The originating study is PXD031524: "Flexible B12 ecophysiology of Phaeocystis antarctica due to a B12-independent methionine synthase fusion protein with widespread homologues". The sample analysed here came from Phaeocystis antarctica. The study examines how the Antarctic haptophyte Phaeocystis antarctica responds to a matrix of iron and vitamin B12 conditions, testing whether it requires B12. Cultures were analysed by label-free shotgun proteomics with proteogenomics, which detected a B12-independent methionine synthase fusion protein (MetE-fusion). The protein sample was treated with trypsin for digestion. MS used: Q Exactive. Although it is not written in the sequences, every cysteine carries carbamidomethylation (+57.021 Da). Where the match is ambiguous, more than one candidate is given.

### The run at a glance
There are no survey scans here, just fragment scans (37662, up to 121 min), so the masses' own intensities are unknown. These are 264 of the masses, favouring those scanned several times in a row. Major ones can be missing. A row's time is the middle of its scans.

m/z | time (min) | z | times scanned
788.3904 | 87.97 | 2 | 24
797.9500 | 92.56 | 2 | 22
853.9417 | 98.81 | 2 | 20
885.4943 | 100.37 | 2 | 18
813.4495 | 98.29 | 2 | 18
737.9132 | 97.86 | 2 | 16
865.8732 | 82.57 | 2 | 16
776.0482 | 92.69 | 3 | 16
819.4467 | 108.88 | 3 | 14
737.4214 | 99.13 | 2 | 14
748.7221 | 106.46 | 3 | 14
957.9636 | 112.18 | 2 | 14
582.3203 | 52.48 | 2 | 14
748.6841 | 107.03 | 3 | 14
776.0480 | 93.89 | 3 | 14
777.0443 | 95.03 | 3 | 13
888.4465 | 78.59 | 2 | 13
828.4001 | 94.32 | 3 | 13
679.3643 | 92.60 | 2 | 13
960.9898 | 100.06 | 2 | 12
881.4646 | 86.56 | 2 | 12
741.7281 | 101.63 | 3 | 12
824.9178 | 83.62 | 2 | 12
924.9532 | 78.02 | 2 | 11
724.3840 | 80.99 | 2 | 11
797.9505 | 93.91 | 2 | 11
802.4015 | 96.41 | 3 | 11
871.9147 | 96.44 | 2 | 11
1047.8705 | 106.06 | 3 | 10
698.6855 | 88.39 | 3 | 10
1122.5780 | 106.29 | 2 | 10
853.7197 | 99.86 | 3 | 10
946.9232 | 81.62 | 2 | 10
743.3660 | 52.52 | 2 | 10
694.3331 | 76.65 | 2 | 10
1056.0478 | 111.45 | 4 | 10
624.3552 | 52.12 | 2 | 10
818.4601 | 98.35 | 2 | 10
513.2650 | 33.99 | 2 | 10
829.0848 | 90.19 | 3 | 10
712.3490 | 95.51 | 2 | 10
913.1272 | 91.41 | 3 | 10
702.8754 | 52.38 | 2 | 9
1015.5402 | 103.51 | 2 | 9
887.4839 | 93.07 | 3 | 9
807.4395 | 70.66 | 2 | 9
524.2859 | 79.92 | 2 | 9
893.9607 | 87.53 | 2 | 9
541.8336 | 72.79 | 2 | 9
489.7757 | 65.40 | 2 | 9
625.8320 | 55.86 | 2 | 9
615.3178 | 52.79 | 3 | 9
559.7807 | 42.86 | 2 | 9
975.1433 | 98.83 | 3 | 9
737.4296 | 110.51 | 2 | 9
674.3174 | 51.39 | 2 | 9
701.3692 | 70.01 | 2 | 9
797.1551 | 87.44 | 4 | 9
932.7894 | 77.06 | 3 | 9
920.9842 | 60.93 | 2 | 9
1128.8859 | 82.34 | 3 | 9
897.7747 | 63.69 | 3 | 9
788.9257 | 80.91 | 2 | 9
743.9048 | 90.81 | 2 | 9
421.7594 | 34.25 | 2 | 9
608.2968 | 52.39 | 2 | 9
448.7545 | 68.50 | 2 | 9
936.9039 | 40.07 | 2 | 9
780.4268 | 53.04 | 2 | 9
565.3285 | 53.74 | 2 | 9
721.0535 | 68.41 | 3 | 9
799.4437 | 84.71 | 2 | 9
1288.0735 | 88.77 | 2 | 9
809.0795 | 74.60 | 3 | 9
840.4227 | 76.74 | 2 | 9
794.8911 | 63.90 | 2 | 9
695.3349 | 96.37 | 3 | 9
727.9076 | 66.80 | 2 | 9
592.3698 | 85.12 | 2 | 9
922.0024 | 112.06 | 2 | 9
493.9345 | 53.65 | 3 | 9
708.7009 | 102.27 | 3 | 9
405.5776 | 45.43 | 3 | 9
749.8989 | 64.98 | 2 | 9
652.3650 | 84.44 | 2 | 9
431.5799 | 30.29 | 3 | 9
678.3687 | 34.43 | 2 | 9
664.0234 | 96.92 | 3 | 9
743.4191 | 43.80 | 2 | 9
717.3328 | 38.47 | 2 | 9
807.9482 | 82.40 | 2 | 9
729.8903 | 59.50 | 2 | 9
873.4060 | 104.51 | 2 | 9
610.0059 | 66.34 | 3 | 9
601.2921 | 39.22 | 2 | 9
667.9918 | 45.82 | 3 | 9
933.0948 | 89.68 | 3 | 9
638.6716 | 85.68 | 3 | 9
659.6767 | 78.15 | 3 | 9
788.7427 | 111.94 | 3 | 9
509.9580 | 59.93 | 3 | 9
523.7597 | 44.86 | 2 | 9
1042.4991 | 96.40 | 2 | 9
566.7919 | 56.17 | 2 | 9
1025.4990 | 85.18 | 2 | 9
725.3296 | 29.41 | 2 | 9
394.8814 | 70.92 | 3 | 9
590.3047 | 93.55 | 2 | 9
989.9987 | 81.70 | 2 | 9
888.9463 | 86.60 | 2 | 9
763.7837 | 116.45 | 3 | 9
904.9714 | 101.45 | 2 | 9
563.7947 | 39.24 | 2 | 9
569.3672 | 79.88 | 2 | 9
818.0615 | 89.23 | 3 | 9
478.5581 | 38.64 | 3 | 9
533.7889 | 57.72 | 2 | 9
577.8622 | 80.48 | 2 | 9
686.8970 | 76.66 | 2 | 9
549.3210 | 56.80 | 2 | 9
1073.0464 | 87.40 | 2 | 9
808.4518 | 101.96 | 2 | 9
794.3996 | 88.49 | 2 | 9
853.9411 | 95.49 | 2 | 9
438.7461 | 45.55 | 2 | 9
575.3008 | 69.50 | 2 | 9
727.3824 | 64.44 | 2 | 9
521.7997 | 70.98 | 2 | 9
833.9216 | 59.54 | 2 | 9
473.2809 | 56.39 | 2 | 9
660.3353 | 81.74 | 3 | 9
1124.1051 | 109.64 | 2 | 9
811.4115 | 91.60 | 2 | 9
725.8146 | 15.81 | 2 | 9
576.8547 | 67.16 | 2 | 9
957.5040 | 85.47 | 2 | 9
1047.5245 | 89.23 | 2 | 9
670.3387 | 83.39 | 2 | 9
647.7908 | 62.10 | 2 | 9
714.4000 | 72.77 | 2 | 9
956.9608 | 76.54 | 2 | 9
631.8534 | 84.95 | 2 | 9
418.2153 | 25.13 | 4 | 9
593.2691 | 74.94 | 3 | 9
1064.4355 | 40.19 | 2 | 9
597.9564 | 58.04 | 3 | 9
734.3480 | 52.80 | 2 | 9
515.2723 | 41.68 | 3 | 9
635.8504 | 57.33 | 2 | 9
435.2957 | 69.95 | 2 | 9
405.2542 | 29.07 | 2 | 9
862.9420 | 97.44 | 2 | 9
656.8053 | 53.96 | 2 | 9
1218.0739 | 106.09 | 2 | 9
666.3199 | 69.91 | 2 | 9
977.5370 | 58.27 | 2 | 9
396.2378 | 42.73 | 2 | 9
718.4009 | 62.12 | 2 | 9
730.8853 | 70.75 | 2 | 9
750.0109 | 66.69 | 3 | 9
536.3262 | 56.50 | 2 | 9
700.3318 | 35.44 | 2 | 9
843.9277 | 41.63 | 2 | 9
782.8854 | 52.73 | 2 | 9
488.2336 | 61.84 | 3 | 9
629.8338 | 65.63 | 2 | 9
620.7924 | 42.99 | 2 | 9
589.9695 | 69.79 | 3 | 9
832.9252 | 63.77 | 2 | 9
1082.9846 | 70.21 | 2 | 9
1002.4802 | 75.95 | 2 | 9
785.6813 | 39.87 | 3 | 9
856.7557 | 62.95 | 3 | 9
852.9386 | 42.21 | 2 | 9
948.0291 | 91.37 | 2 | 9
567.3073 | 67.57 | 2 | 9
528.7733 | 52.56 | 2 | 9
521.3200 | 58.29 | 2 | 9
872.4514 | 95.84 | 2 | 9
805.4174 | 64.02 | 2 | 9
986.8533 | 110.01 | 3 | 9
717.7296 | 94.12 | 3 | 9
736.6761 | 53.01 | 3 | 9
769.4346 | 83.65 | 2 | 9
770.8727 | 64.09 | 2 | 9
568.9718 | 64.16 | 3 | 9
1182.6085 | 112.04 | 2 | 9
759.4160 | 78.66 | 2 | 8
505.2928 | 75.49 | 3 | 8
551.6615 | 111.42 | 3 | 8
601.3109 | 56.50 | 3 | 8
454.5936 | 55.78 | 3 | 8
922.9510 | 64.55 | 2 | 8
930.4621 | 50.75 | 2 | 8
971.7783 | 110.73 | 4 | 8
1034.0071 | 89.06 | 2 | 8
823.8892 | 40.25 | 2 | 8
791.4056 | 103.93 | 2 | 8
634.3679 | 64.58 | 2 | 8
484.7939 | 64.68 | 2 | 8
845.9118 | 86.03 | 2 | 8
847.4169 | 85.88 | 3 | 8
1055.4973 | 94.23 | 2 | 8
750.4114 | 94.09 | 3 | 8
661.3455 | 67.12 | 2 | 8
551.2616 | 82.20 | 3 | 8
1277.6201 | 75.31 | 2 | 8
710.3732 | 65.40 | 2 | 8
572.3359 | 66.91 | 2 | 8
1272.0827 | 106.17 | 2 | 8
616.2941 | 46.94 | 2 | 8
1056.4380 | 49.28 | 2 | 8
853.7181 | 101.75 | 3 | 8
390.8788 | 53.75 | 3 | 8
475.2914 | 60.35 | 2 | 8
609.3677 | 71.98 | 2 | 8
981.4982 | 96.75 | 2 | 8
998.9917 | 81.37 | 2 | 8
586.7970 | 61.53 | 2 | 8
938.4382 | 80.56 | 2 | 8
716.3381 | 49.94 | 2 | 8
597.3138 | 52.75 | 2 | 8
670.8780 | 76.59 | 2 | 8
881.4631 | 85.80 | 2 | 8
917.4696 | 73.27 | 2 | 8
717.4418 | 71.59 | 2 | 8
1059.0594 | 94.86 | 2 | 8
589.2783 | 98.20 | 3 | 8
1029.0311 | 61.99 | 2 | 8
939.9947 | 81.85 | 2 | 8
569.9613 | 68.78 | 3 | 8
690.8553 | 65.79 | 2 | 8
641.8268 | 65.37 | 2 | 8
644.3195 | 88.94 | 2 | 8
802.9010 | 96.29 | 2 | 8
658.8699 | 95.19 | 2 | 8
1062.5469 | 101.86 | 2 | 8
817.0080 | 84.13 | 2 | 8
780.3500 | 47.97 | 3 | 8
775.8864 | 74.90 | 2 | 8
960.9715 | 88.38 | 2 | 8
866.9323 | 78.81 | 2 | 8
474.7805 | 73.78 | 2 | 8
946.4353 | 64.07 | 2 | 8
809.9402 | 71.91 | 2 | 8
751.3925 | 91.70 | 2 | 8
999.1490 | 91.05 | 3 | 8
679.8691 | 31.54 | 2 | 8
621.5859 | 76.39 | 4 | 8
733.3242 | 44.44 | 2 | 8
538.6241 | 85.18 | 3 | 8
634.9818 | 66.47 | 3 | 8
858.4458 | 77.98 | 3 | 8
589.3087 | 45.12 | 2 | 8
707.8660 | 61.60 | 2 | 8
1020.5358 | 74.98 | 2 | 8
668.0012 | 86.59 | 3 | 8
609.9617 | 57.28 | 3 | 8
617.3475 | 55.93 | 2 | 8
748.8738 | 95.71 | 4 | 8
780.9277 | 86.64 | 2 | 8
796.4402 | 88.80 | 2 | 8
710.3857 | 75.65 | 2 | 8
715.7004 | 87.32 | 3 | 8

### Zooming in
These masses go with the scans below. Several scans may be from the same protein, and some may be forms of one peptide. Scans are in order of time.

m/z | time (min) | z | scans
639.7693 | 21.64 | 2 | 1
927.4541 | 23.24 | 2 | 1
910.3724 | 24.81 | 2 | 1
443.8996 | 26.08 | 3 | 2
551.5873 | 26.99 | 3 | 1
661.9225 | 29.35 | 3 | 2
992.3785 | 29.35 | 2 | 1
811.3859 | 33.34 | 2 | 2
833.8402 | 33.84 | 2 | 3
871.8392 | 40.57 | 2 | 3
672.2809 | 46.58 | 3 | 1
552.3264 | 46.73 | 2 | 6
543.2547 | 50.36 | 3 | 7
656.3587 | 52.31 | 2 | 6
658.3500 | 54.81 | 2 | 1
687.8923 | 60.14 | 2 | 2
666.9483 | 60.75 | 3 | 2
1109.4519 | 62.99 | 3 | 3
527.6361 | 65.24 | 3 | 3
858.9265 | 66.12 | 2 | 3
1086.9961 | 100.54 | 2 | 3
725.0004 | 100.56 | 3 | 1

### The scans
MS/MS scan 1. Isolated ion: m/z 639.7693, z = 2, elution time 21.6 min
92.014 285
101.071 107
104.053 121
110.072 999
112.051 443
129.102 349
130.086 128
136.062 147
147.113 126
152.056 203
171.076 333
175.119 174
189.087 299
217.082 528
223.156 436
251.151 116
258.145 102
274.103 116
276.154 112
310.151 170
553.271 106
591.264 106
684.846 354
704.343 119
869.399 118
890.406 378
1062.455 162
Matches:
#1 TDGDGEIDEAEK, 0.99
Source protein: Zinc transporter (PANT1444_LOCUS8299, A0A7S0HIH8)
Explained peaks: {"y1": 147.113, "y2": 276.154, "y5": 591.264, "y6": 704.343, "y8": 890.406, "y10": 1062.455, "b2": 217.082, "b3": 274.103, "y1-H2O": 129.102, "y1-NH3": 130.086, "y2-H2O": 258.145, "a2": 189.087}

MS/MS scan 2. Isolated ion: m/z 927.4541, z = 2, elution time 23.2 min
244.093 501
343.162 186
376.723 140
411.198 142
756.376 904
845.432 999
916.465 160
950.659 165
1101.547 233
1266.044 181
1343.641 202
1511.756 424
Matches:
#1 QDVPAGGQGGAAPATSEAAAK, 0.90
Source protein: Uncharacterized protein (PANT1444_LOCUS8031, A0A7S0EH00)
Explained peaks: {"y9": 845.432, "y10": 916.465, "y13": 1101.547, "y16": 1343.641, "y18": 1511.756, "y18(2+)": 756.376, "b2": 244.093, "b3": 343.162, "internal PAGGQ": 411.198}

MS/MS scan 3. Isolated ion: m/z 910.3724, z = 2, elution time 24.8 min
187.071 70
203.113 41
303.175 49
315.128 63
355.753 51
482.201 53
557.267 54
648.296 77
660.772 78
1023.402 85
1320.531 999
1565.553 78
Matches:
#1 GEAGGQPAEDEMSEEQR, 0.90
Source protein: Uncharacterized protein (PANT1444_LOCUS12460, A0A7S0ES41)
Explained peaks: {"y2": 303.175, "y5": 648.296, "y8": 1023.402, "y11": 1320.531, "y11(2+)": 660.772, "b2": 187.071, "b4": 315.128, "b6-H2O": 482.201}

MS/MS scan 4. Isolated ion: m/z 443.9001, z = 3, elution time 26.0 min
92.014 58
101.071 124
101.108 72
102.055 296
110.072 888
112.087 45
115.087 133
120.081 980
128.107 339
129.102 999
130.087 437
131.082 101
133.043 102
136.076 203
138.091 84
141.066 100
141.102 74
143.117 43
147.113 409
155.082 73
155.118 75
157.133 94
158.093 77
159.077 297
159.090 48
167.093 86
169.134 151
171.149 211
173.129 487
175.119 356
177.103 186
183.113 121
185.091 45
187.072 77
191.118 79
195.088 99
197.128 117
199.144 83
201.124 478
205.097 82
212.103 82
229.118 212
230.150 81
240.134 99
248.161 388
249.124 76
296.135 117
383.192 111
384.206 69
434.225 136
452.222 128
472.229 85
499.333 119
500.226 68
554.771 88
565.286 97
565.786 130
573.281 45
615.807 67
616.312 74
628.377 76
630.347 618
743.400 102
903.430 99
Matches:
#1 VEVVCDEPVKR, 0.90
Source protein: Uncharacterized protein (PANT1444_LOCUS10500, A0A7S0EQN0)
Explained peaks: {"y1": 175.119, "y4": 499.333, "y5": 628.377, "y6": 743.400, "y7": 903.430, "y7(2+)": 452.222, "y10(2+)": 615.807, "b2": 229.118, "y1-NH3": 158.093, "a2": 201.124, "Imm-K": 101.108, "Imm-E": 102.055, "Imm-R-NH3": 112.087, "Imm-C(cam)": 133.043, "y10(2+) isotope": 616.312}

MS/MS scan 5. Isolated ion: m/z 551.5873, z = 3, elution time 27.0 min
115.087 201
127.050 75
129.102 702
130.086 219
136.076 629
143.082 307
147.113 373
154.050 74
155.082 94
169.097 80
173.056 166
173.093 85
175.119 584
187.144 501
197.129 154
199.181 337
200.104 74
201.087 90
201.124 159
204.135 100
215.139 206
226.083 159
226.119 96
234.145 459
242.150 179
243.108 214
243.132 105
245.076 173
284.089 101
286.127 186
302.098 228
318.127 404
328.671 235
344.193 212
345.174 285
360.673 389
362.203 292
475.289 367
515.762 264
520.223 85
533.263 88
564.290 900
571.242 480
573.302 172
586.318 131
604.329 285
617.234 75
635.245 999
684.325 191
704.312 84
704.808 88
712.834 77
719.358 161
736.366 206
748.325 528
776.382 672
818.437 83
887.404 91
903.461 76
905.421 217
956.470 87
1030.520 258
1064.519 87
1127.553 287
Matches:
#1 SM[+15.9949]REDLEGDELQSK, 0.99
Source protein: Prolyl 4-hydroxylase alpha subunit domain-containing protein (PANT1444_LOCUS6064, A0A7S0HG85)
Explained peaks: {"y1": 147.113, "y2": 234.145, "y3": 362.203, "y4": 475.289, "y5": 604.329, "y6": 719.358, "y7": 776.382, "y8": 905.421, "b4": 520.223, "b5": 635.245, "b5(2+)": 318.127, "b6": 748.325, "y1-H2O": 129.102, "y1-NH3": 130.086, "y3-H2O": 344.193, "y3-NH3": 345.174, "y3-NH3(2+)": 173.093, "y5-H2O": 586.318, "y8-H2O": 887.404, "b5-H2O": 617.234, "internal EGD-H2O": 284.089, "internal EGD": 302.098}

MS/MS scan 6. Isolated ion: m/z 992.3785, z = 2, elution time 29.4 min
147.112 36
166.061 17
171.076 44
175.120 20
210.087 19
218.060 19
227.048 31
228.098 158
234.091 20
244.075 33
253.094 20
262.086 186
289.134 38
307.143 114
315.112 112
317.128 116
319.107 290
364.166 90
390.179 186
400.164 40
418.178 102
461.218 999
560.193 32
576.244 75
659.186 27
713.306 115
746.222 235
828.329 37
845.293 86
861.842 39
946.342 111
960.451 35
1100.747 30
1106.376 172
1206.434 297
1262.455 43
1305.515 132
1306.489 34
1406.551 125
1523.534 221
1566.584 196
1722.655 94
Matches:
#1 TCGVCTVSCMDHDPGCK, 0.99
Source protein: ShKT domain-containing protein (PANT1444_LOCUS7743, A0A7S0HEW9)
Explained peaks: {"y1": 147.112, "y2": 307.143, "y3": 364.166, "y4": 461.218, "y5": 576.244, "y6": 713.306, "y7": 828.329, "y10": 1206.434, "y11": 1305.515, "y12": 1406.551, "y13": 1566.584, "y15": 1722.655, "y15(2+)": 861.842, "b2": 262.086, "b3": 319.107, "b4": 418.178, "b13": 1523.534, "y2-H2O": 289.134, "b2-H2O": 244.075, "b4-H2O": 400.164, "b5-H2O": 560.193, "a2": 234.091, "a4": 390.179, "internal CG": 218.060, "internal DH": 253.094, "internal PGC": 315.112, "internal CGV": 317.128}

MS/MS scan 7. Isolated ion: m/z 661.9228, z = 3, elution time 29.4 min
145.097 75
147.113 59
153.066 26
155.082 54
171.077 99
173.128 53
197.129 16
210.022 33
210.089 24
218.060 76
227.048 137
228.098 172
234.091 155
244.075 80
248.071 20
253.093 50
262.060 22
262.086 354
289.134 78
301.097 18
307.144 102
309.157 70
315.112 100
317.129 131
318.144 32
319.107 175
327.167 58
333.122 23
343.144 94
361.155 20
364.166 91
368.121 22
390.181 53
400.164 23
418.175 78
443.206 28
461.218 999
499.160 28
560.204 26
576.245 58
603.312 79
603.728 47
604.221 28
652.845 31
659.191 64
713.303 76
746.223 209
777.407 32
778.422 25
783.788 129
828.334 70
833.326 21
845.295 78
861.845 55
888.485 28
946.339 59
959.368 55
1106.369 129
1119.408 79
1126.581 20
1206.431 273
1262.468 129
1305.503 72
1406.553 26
Same neutral mass as scan 6, at another charge and at about the same time. Recurring here: scan 6's y4, y5, y6, y7, y10, y11, y12 and y15(2+).
Matches:
#1 TCGVCTVSCMDHDPGCK, 0.99
Source protein: ShKT domain-containing protein (PANT1444_LOCUS7743, A0A7S0HEW9)
Explained peaks: {"y1": 147.113, "y2": 307.144, "y3": 364.166, "y4": 461.218, "y5": 576.245, "y6": 713.303, "y7": 828.334, "y8": 959.368, "y9": 1119.408, "y9(2+)": 560.204, "y10": 1206.431, "y10(2+)": 603.728, "y11": 1305.503, "y12": 1406.553, "y13(2+)": 783.788, "y14(2+)": 833.326, "y15(2+)": 861.845, "b2": 262.086, "b3": 319.107, "b4": 418.175, "y2-H2O": 289.134, "y4-H2O": 443.206, "b2-H2O": 244.075, "b3-H2O": 301.097, "b4-H2O": 400.164, "a2": 234.091, "a4": 390.181, "internal PG": 155.082, "internal CG": 218.060, "internal SC": 248.071, "internal DH": 253.093, "internal PGC": 315.112, "internal CGV": 317.129, "internal VCT-H2O": 343.144, "internal VCT": 361.155, "internal DHD": 368.121, "internal MDHD": 499.160}

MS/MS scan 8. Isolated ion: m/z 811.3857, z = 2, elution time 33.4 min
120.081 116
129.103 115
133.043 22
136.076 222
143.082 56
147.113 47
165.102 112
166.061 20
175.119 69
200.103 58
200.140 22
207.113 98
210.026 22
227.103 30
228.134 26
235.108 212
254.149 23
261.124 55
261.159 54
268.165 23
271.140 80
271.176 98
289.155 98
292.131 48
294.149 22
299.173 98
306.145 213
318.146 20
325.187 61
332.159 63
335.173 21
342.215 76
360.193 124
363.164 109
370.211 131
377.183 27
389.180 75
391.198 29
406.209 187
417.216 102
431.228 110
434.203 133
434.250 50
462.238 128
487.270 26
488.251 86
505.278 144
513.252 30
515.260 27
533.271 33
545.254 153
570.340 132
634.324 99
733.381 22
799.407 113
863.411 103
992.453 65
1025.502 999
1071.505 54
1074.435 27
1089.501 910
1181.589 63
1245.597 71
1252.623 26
Matches:
#1 YAAAGVPEGGDAVM[+15.9949]AAR, 0.99
Source protein: Prolyl 4-hydroxylase alpha subunit domain-containing protein (PANT1444_LOCUS6064, A0A7S0HG85)
Explained peaks: {"y1": 175.119, "y9": 863.411, "y10": 992.453, "y11": 1089.501, "y11(2+)": 545.254, "y13": 1245.597, "b2": 235.108, "b3": 306.145, "b4": 377.183, "b5": 434.203, "b6": 533.271, "y6-CH4SO": 570.340, "y9-CH4SO": 799.407, "y11-CH4SO": 1025.502, "y11-CH4SO(2+)": 513.252, "y13-CH4SO": 1181.589, "y14-CH4SO": 1252.623, "b6-H2O": 515.260, "a2": 207.113, "a5": 406.209, "a6": 505.278, "internal AAG": 200.103, "internal AGV": 228.134, "internal GVP": 254.149, "internal AAAG": 271.140, "internal AAGV": 299.173, "internal AVM[+15.9949]": 318.146, "internal AGVP": 325.187, "Imm-Y": 136.076}

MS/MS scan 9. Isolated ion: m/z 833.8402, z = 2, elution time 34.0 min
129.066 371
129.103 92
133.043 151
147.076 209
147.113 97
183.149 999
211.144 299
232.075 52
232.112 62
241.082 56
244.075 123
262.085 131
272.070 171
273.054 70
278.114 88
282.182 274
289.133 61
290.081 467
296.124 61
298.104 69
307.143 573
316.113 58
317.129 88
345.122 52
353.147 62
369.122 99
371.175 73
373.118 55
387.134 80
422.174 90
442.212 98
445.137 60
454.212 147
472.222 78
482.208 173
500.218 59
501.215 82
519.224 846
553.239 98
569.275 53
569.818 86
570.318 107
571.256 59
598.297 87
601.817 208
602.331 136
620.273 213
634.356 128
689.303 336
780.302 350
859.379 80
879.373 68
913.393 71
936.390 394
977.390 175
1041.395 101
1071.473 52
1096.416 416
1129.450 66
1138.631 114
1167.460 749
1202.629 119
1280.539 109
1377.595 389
Matches:
#1 ECPIACGVCTPDCK, 0.99
Source protein: a variant or close relative of ShKT domain-containing protein (PANT1444_LOCUS7743, A0A7S0HEW9)
Explained peaks: {"y1": 147.113, "y2": 307.143, "y3": 422.174, "y4": 519.224, "y5": 620.273, "y6": 780.302, "y7": 879.373, "y8": 936.390, "y9": 1096.416, "y10": 1167.460, "y11": 1280.539, "y12": 1377.595, "y12(2+)": 689.303, "b2": 290.081, "b3": 387.134, "b4": 500.218, "b5": 571.256, "y1-H2O": 129.103, "y2-H2O": 289.133, "y4-H2O": 501.215, "b2-H2O": 272.070, "b3-H2O": 369.122, "b4-H2O": 482.208, "b5-H2O": 553.239, "a2": 262.085, "a4": 472.222, "internal PI-CO": 183.149, "internal PI": 211.144, "internal AC": 232.075, "internal PIA": 282.182, "internal CGV": 317.129, "internal CPI": 371.175, "internal PDC": 373.118, "internal CPIA": 442.212, "Imm-C(cam)": 133.043}

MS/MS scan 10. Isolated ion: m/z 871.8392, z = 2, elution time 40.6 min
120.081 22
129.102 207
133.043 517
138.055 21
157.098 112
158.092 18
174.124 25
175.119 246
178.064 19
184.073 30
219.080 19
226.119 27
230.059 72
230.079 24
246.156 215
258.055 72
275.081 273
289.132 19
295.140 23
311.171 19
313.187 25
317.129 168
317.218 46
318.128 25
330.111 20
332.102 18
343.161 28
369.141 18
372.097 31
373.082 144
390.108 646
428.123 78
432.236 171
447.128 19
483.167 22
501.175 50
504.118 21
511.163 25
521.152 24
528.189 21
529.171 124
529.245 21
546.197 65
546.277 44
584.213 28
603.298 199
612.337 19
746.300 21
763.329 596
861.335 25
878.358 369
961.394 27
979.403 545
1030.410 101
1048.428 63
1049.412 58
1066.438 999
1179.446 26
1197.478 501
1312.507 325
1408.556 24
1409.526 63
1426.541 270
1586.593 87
Matches:
#1 GVCNDMSTDCGNWAR, 0.99
Source protein: ShKT domain-containing protein (PANT1444_LOCUS7743, A0A7S0HEW9)
Explained peaks: {"y1": 175.119, "y2": 246.156, "y3": 432.236, "y4": 546.277, "y5": 603.298, "y6": 763.329, "y7": 878.358, "y8": 979.403, "y9": 1066.438, "y10": 1197.478, "y11": 1312.507, "y12": 1426.541, "y13": 1586.593, "b2": 157.098, "b3": 317.129, "b5": 546.197, "y1-NH3": 158.092, "y4-NH3": 529.245, "y6-NH3": 746.300, "y7-NH3": 861.335, "y8-H2O": 961.394, "y9-H2O": 1048.428, "y9-NH3": 1049.412, "y12-NH3": 1409.526, "b5-H2O": 528.189, "b5-NH3": 529.171, "a2": 129.102, "a3": 289.132, "internal MS": 219.080, "internal ND": 230.079, "internal CN": 275.081, "internal CGN": 332.102, "internal CND": 390.108, "internal DCGN": 447.128, "internal CNDM": 521.152, "Imm-C(cam)": 133.043}

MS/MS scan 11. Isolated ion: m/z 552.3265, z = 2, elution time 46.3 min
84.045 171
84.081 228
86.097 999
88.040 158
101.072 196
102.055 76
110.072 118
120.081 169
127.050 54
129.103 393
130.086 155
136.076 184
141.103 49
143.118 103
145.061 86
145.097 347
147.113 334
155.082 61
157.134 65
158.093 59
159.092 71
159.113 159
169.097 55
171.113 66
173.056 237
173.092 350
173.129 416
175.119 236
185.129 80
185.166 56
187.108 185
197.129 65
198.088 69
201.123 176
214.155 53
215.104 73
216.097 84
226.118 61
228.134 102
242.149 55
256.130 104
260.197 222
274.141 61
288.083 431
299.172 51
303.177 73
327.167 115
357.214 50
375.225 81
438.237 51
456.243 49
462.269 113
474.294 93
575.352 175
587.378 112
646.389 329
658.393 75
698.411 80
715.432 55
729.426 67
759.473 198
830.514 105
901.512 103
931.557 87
Matches:
#1 TVTAALLEQR picked at isotope +2, 0.50
Source protein: Aldehyde dehydrogenase domain-containing protein (PANT1444_LOCUS17204, A0A7S0F4D0), if the peptide is right
Explained peaks: {"y1": 175.119, "y2": 303.177, "y5": 658.393, "y6": 729.426, "y8": 901.512, "b2": 201.123, "y1-NH3": 158.093, "a2": 173.129, "internal TAAL": 357.214, "Imm-E-H2O": 84.045, "Imm-L/I": 86.097, "Imm-Q": 101.072, "Imm-E": 102.055}

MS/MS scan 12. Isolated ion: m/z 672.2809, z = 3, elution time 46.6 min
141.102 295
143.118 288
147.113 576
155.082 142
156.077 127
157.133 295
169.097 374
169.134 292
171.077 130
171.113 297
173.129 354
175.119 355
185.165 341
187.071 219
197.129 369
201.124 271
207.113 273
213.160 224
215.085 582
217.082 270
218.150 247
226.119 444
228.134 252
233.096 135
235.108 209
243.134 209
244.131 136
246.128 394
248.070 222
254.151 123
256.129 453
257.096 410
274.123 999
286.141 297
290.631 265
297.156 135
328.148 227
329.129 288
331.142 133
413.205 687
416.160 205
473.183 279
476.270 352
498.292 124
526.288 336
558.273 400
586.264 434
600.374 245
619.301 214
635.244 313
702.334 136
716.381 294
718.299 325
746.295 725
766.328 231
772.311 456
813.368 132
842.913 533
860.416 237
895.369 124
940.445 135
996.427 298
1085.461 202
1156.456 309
Matches:
#1 ICPASCGICTEM[+15.9949]DKDEL, 0.90
Source protein: a variant or close relative of ShKT domain-containing protein (PANT1444_LOCUS7743, A0A7S0HEW9)
Explained peaks: {"y5": 619.301, "y6": 766.328, "y7": 895.369, "y8": 996.427, "y9": 1156.456, "b2": 274.123, "b7": 746.295, "y2-H2O": 243.134, "y6-CH4SO": 702.334, "a2": 246.128, "a7": 718.299}

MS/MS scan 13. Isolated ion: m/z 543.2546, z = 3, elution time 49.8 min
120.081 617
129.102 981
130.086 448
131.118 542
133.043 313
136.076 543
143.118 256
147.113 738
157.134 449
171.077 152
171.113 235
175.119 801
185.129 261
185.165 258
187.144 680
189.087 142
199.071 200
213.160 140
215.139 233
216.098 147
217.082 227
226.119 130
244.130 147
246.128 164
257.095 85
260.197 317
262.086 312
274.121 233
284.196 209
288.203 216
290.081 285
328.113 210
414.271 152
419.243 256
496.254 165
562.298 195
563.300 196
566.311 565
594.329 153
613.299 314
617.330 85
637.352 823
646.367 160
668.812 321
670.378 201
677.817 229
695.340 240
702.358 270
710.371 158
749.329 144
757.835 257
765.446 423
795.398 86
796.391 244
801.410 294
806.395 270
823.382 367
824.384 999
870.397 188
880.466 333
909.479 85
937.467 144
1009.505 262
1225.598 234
Matches:
#1 LCESEEDKAFMLR, 0.99
Source protein: ShKT domain-containing protein (PANT1444_LOCUS7743, A0A7S0HEW9)
Explained peaks: {"y1": 175.119, "y2": 288.203, "y3": 419.243, "y4": 566.311, "y5": 637.352, "y6": 765.446, "y7": 880.466, "y8": 1009.505, "y10": 1225.598, "y10(2+)": 613.299, "y11(2+)": 677.817, "y12(2+)": 757.835, "b2": 274.121, "y8-H2O(2+)": 496.254, "y11-H2O(2+)": 668.812, "y12-NH3(2+)": 749.329, "a2": 246.128, "Imm-F": 120.081, "Imm-C(cam)": 133.043}

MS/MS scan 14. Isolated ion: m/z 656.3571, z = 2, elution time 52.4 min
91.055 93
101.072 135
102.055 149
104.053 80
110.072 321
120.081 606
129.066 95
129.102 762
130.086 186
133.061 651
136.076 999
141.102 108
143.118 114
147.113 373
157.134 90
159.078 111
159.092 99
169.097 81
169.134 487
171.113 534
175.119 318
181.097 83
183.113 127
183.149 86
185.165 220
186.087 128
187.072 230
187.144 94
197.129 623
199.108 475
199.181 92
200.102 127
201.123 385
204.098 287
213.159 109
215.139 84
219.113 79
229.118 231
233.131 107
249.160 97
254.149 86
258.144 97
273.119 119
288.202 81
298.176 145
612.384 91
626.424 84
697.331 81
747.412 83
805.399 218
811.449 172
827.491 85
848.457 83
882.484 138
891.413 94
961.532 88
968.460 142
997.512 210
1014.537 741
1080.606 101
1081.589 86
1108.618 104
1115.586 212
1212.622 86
Matches:
#1 VPTPARPELFAN, 0.99
Source protein: ATP-dependent Clp protease proteolytic subunit (PANT1444_LOCUS13481, A0A7S0EWF6)
Explained peaks: {"y1": 133.061, "y2": 204.098, "y9": 1014.537, "y10": 1115.586, "b2": 197.129, "b3": 298.176, "b8": 848.457, "b10": 1108.618, "y2-H2O": 186.087, "y2-NH3": 187.072, "y9-NH3": 997.512, "a2": 169.134, "Imm-E": 102.055, "Imm-F": 120.081}

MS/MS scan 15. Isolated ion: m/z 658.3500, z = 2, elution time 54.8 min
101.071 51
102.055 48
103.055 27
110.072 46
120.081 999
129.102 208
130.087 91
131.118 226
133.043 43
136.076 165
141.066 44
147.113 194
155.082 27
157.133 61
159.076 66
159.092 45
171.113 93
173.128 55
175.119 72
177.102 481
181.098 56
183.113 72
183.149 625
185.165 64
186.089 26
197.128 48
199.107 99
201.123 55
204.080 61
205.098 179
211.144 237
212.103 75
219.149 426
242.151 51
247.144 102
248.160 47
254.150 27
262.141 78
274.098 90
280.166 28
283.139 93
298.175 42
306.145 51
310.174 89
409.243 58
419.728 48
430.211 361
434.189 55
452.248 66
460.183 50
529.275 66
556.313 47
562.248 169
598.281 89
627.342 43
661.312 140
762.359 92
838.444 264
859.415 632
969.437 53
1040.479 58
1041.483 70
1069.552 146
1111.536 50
Matches:
#1 FVPLPTVGAGDDK, 0.99
Source protein: ATP-dependent Clp protease proteolytic subunit (PANT1444_LOCUS13481, A0A7S0EWF6)
Explained peaks: {"y1": 147.113, "y2": 262.141, "y4": 434.189, "y6": 562.248, "y7": 661.312, "y8": 762.359, "y9": 859.415, "y9(2+)": 430.211, "y11": 1069.552, "b2": 247.144, "y1-H2O": 129.102, "y1-NH3": 130.087, "a2": 219.149, "internal PT-CO": 171.113, "internal TV-CO": 173.128, "internal PT-H2O": 181.098, "internal TV-H2O": 183.113, "internal PL-CO": 183.149, "internal GAG": 186.089, "internal VP": 197.128, "internal PT": 199.107, "internal TV": 201.123, "internal PL": 211.144, "internal PTV-H2O": 280.166, "internal PTV": 298.175, "Imm-F": 120.081}
Likely interfering peptide: GFTGDPNAFVYK (2+), giving b2 205.098, b3 306.145, y2 310.174, y3 409.243, y4 556.313, y7 838.444, y10 1111.536

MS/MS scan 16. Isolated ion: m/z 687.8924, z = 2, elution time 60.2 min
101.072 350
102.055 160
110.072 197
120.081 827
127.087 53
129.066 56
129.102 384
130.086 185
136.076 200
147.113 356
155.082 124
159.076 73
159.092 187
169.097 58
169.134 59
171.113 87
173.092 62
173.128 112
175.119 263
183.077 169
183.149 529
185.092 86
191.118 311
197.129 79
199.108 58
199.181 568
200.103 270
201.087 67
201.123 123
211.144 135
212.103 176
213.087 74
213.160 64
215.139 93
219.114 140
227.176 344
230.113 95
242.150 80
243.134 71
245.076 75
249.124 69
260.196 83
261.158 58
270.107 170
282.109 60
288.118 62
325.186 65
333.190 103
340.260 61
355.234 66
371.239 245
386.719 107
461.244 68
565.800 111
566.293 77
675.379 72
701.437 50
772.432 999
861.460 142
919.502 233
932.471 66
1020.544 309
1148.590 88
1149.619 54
Matches:
#1 LLQTFPTIQASR, 0.99
Source protein: Coatomer subunit beta (PANT1444_LOCUS6532, A0A7S0HJB8)
Explained peaks: {"y1": 175.119, "y3": 333.190, "y4": 461.244, "y6": 675.379, "y7": 772.432, "y7(2+)": 386.719, "y8": 919.502, "y9": 1020.544, "b2": 227.176, "b3": 355.234, "y10-H2O(2+)": 565.800, "y10-NH3(2+)": 566.293, "a2": 199.181, "Imm-Q": 101.072, "Imm-F": 120.081}

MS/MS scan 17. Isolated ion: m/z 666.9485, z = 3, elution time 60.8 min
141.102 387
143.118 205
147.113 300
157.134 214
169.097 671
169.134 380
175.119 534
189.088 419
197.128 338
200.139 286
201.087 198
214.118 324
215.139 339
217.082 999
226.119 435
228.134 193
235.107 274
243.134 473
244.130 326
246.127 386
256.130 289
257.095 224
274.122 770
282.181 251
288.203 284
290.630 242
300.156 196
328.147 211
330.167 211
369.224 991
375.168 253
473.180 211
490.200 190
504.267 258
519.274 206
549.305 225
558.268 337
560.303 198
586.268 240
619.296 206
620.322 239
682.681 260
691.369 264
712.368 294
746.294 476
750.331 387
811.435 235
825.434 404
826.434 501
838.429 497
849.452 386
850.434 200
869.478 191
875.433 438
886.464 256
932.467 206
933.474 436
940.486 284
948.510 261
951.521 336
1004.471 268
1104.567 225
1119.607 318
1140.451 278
Compared with scan 12, the neutral mass is about 16.00 Da lighter. Shared peaks include scan 12's b2, b7 and y5. Moved by the same mass: scan 12's y6 to 750.331, y9 to 1140.451.
Matches:
#1 ICPASCGICTEMDKDEL, 0.90
Source protein: a variant or close relative of ShKT domain-containing protein (PANT1444_LOCUS7743, A0A7S0HEW9)
Explained peaks: {"y4": 504.267, "y5": 619.296, "y6": 750.331, "y9": 1140.451, "b2": 274.122, "b7": 746.294, "y2-H2O": 243.134, "a2": 246.127}

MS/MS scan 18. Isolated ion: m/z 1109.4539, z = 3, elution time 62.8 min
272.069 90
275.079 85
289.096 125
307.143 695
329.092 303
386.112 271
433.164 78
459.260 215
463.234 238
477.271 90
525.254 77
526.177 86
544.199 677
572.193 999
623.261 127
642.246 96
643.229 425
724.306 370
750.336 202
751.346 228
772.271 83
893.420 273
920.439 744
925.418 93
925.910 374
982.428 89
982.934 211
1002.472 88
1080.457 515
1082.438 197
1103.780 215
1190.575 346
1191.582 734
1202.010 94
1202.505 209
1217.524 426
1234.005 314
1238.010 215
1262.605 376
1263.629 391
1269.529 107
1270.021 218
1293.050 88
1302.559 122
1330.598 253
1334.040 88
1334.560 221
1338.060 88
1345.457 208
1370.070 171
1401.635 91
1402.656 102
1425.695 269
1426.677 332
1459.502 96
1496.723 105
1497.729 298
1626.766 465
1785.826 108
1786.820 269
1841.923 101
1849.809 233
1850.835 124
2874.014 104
Matches:
#1 QCGGWAEAGGCNDNPGFM[+15.9949]ALHCPVTCGVCK, 0.99
Source protein: ShKT domain-containing protein (PANT1444_LOCUS7743, A0A7S0HEW9)
Explained peaks: {"y2": 307.143, "y4": 463.234, "y5": 623.261, "y6": 724.306, "y8": 920.439, "y9": 1080.457, "y10": 1217.524, "y11": 1330.598, "y12": 1401.635, "y16": 1849.809, "y16(2+)": 925.418, "y17(2+)": 982.428, "y22(2+)": 1234.005, "y23(2+)": 1269.529, "y24(2+)": 1334.040, "b2": 289.096, "y16-CH4SO": 1785.826, "y22-CH4SO(2+)": 1202.010, "b2-NH3": 272.069, "b3-NH3": 329.092, "b4-NH3": 386.112, "b5-NH3": 572.193, "b6-H2O": 642.246, "b6-NH3": 643.229, "b7-NH3": 772.271, "b13-H2O": 1345.457, "b14-H2O": 1459.502, "precursor-NH3(3+)": 1103.780, "internal CN": 275.079, "y22-CH4SO(2+) isotope": 1202.505, "y23(2+) isotope": 1270.021}

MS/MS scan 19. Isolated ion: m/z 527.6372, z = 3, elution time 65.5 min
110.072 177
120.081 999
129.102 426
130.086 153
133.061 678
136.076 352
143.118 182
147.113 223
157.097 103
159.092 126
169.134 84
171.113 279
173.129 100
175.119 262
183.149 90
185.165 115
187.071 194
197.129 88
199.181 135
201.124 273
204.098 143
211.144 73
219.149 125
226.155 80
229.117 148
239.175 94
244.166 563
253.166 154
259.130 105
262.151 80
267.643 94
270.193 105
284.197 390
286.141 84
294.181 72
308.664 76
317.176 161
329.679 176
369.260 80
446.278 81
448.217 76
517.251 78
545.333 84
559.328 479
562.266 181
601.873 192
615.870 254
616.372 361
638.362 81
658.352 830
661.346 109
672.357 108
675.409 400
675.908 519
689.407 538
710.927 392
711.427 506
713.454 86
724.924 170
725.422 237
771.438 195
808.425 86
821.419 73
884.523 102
Matches:
#1 IRVPTPARPELFAN, 0.99
Source protein: ATP-dependent Clp protease proteolytic subunit (PANT1444_LOCUS13481, A0A7S0EWF6)
Explained peaks: {"y1": 133.061, "y2": 204.098, "b2": 270.193, "b3": 369.260, "b8(2+)": 446.278, "b10(2+)": 559.328, "b11(2+)": 615.870, "b12(2+)": 689.407, "b13(2+)": 724.924, "y2-NH3": 187.071, "b2-NH3": 253.166, "Imm-F": 120.081, "b11(2+) isotope": 616.372, "b13(2+) isotope": 725.422}

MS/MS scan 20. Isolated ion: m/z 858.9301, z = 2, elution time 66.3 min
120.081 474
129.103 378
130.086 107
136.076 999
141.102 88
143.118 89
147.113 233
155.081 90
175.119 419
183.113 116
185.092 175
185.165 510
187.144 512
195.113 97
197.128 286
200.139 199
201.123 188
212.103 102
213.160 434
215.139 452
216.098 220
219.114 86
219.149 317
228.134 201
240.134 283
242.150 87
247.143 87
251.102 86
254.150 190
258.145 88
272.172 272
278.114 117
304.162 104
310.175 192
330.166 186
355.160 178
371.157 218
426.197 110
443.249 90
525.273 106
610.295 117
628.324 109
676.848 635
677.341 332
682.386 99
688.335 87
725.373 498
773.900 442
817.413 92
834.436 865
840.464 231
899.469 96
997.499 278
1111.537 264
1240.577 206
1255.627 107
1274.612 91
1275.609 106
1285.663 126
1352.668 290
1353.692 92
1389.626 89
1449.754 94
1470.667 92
Matches:
#1 ITLDYNYPEQAVYK, 0.99
Source protein: Uncharacterized protein (PANT1444_LOCUS16718, A0A7S0F428)
Explained peaks: {"y1": 147.113, "y2": 310.175, "y7": 834.436, "y8": 997.499, "y9": 1111.537, "y10": 1274.612, "y11": 1389.626, "b2": 215.139, "b4": 443.249, "y1-H2O": 129.103, "y1-NH3": 130.086, "y7-NH3": 817.413, "b2-H2O": 197.128, "a2": 187.144, "internal TLD": 330.166, "internal PEQ": 355.160, "internal PEQA": 426.197, "Imm-Y": 136.076, "y10 isotope": 1275.609}

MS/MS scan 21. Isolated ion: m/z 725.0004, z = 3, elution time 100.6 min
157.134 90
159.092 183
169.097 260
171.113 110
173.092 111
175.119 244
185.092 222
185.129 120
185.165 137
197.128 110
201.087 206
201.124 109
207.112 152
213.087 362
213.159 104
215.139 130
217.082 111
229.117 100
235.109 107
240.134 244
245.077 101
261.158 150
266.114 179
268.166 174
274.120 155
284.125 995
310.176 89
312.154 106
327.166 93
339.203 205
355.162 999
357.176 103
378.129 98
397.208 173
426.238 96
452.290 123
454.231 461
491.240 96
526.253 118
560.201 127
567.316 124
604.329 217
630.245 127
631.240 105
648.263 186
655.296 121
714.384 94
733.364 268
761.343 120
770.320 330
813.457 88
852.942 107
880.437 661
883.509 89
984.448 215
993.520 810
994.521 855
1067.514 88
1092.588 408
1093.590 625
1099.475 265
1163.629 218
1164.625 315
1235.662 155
Matches:
#1 QAFDDAIAELDTLDEESYK, 0.90
Source protein: 14-3-3 domain-containing protein (PANT1444_LOCUS8583, A0A7S0HJF3)
Explained peaks: {"y2": 310.176, "y3": 397.208, "y4": 526.253, "y5": 655.296, "y6": 770.320, "y8": 984.448, "y9": 1099.475, "b6": 648.263, "b7": 761.343, "b5-NH3": 560.201, "b6-H2O": 630.245, "b6-NH3": 631.240}
Likely interfering peptide: DPAAVLFEINMAR (2+), giving y1 175.119, b2 213.087, b3 284.125, b4 355.162, b5 454.231, y4 491.240, b6 567.316, b7 714.384, y6 733.364, y7 880.437, y8 993.520, y9 1092.588, y10 1163.629

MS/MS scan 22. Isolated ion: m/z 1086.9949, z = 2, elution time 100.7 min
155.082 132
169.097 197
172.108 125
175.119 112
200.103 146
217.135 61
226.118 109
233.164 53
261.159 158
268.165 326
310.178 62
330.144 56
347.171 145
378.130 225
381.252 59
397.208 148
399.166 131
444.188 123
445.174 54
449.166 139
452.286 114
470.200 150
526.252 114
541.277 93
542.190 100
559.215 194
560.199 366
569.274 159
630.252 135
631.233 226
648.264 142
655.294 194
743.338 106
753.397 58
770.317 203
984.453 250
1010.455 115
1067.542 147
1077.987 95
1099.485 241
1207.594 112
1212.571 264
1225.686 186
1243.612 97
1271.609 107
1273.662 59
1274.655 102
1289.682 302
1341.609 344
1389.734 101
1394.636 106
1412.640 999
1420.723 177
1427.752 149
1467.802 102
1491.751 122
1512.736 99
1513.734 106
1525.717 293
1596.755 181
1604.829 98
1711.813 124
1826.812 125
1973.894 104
The same neutral mass as scan 21, in a different charge state and at about the same time. Shared peaks include that scan's b6, y2, y3, y4, y5, y6, y8 and y9.
Matches:
#1 QAFDDAIAELDTLDEESYK, 0.99
Source protein: 14-3-3 domain-containing protein (PANT1444_LOCUS8583, A0A7S0HJF3)
Explained peaks: {"y2": 310.178, "y3": 397.208, "y4": 526.252, "y5": 655.294, "y6": 770.317, "y8": 984.453, "y9": 1099.485, "y10": 1212.571, "y11": 1341.609, "y12": 1412.640, "y13": 1525.717, "y14": 1596.755, "y15": 1711.813, "y16": 1826.812, "y17": 1973.894, "b2": 200.103, "b3": 347.171, "b6": 648.264, "y12-H2O": 1394.636, "b3-NH3": 330.144, "b4-H2O": 444.188, "b4-NH3": 445.174, "b5-H2O": 559.215, "b5-NH3": 560.199, "b6-H2O": 630.252, "b6-NH3": 631.233, "b7-H2O": 743.338, "a2": 172.108, "precursor-H2O(2+)": 1077.987, "internal FDD": 378.130, "internal AFDD": 449.166}

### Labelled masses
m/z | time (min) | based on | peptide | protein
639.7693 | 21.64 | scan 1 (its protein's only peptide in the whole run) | TDGDGEIDEAEK | Zinc transporter (A0A7S0HIH8) (rests on one peptide)
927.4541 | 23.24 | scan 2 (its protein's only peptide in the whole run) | QDVPAGGQGGAAPATSEAAAK | Uncharacterized protein (A0A7S0EH00) (rests on one peptide)
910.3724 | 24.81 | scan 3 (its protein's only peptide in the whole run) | GEAGGQPAEDEMSEEQR | Uncharacterized protein (A0A7S0ES41) (rests on one peptide)
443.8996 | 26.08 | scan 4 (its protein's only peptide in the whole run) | VEVVCDEPVKR | Uncharacterized protein (A0A7S0EQN0) (rests on one peptide)
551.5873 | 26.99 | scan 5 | SM[+15.9949]REDLEGDELQSK | Prolyl 4-hydroxylase alpha subunit domain-containing protein (A0A7S0HG85)
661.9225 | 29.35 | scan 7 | TCGVCTVSCMDHDPGCK | ShKT domain-containing protein (A0A7S0HEW9)
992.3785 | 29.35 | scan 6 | TCGVCTVSCMDHDPGCK | ShKT domain-containing protein (A0A7S0HEW9)
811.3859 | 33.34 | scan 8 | YAAAGVPEGGDAVM[+15.9949]AAR | Prolyl 4-hydroxylase alpha subunit domain-containing protein (A0A7S0HG85)
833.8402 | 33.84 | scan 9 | ECPIACGVCTPDCK | a variant or close relative of ShKT domain-containing protein (A0A7S0HEW9)
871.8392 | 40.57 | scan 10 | GVCNDMSTDCGNWAR | ShKT domain-containing protein (A0A7S0HEW9)
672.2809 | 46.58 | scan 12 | ICPASCGICTEM[+15.9949]DKDEL | a variant or close relative of ShKT domain-containing protein (A0A7S0HEW9)
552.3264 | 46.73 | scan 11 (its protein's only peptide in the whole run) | TVTAALLEQR picked at isotope +2 (uncertain) | Aldehyde dehydrogenase domain-containing protein (A0A7S0F4D0), if the peptide is right (rests on one peptide)
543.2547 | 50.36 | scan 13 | LCESEEDKAFMLR | ShKT domain-containing protein (A0A7S0HEW9)
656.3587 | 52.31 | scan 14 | VPTPARPELFAN | ATP-dependent Clp protease proteolytic subunit (A0A7S0EWF6)
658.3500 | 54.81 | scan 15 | FVPLPTVGAGDDK | ATP-dependent Clp protease proteolytic subunit (A0A7S0EWF6)
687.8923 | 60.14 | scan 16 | LLQTFPTIQASR | Coatomer subunit beta (A0A7S0HJB8)
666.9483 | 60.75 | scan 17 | ICPASCGICTEMDKDEL | a variant or close relative of ShKT domain-containing protein (A0A7S0HEW9)
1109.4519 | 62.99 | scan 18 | QCGGWAEAGGCNDNPGFM[+15.9949]ALHCPVTCGVCK | ShKT domain-containing protein (A0A7S0HEW9)
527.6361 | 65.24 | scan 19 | IRVPTPARPELFAN | ATP-dependent Clp protease proteolytic subunit (A0A7S0EWF6)
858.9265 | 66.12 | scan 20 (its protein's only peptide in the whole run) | ITLDYNYPEQAVYK | Uncharacterized protein (A0A7S0F428) (rests on one peptide)
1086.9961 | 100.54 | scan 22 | QAFDDAIAELDTLDEESYK | 14-3-3 domain-containing protein (A0A7S0HJF3)
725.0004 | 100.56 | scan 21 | QAFDDAIAELDTLDEESYK | 14-3-3 domain-containing protein (A0A7S0HJF3)

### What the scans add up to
- Scans 5 and 8: 2 peptides of Prolyl 4-hydroxylase alpha subunit domain-containing protein (PANT1444_LOCUS6064, A0A7S0HG85). These scans cover residues 101-114 and 563-579 of its 586 residues.
- Scans 6, 7, 9, 10, 12, 13, 17 and 18: 6 peptides of ShKT domain-containing protein (PANT1444_LOCUS7743, A0A7S0HEW9) or of its close relatives.
- Scans 14, 15 and 19: 3 peptides of ATP-dependent Clp protease proteolytic subunit (PANT1444_LOCUS13481, A0A7S0EWF6). These scans cover residues 65-77 and 254-267 of its 267 residues.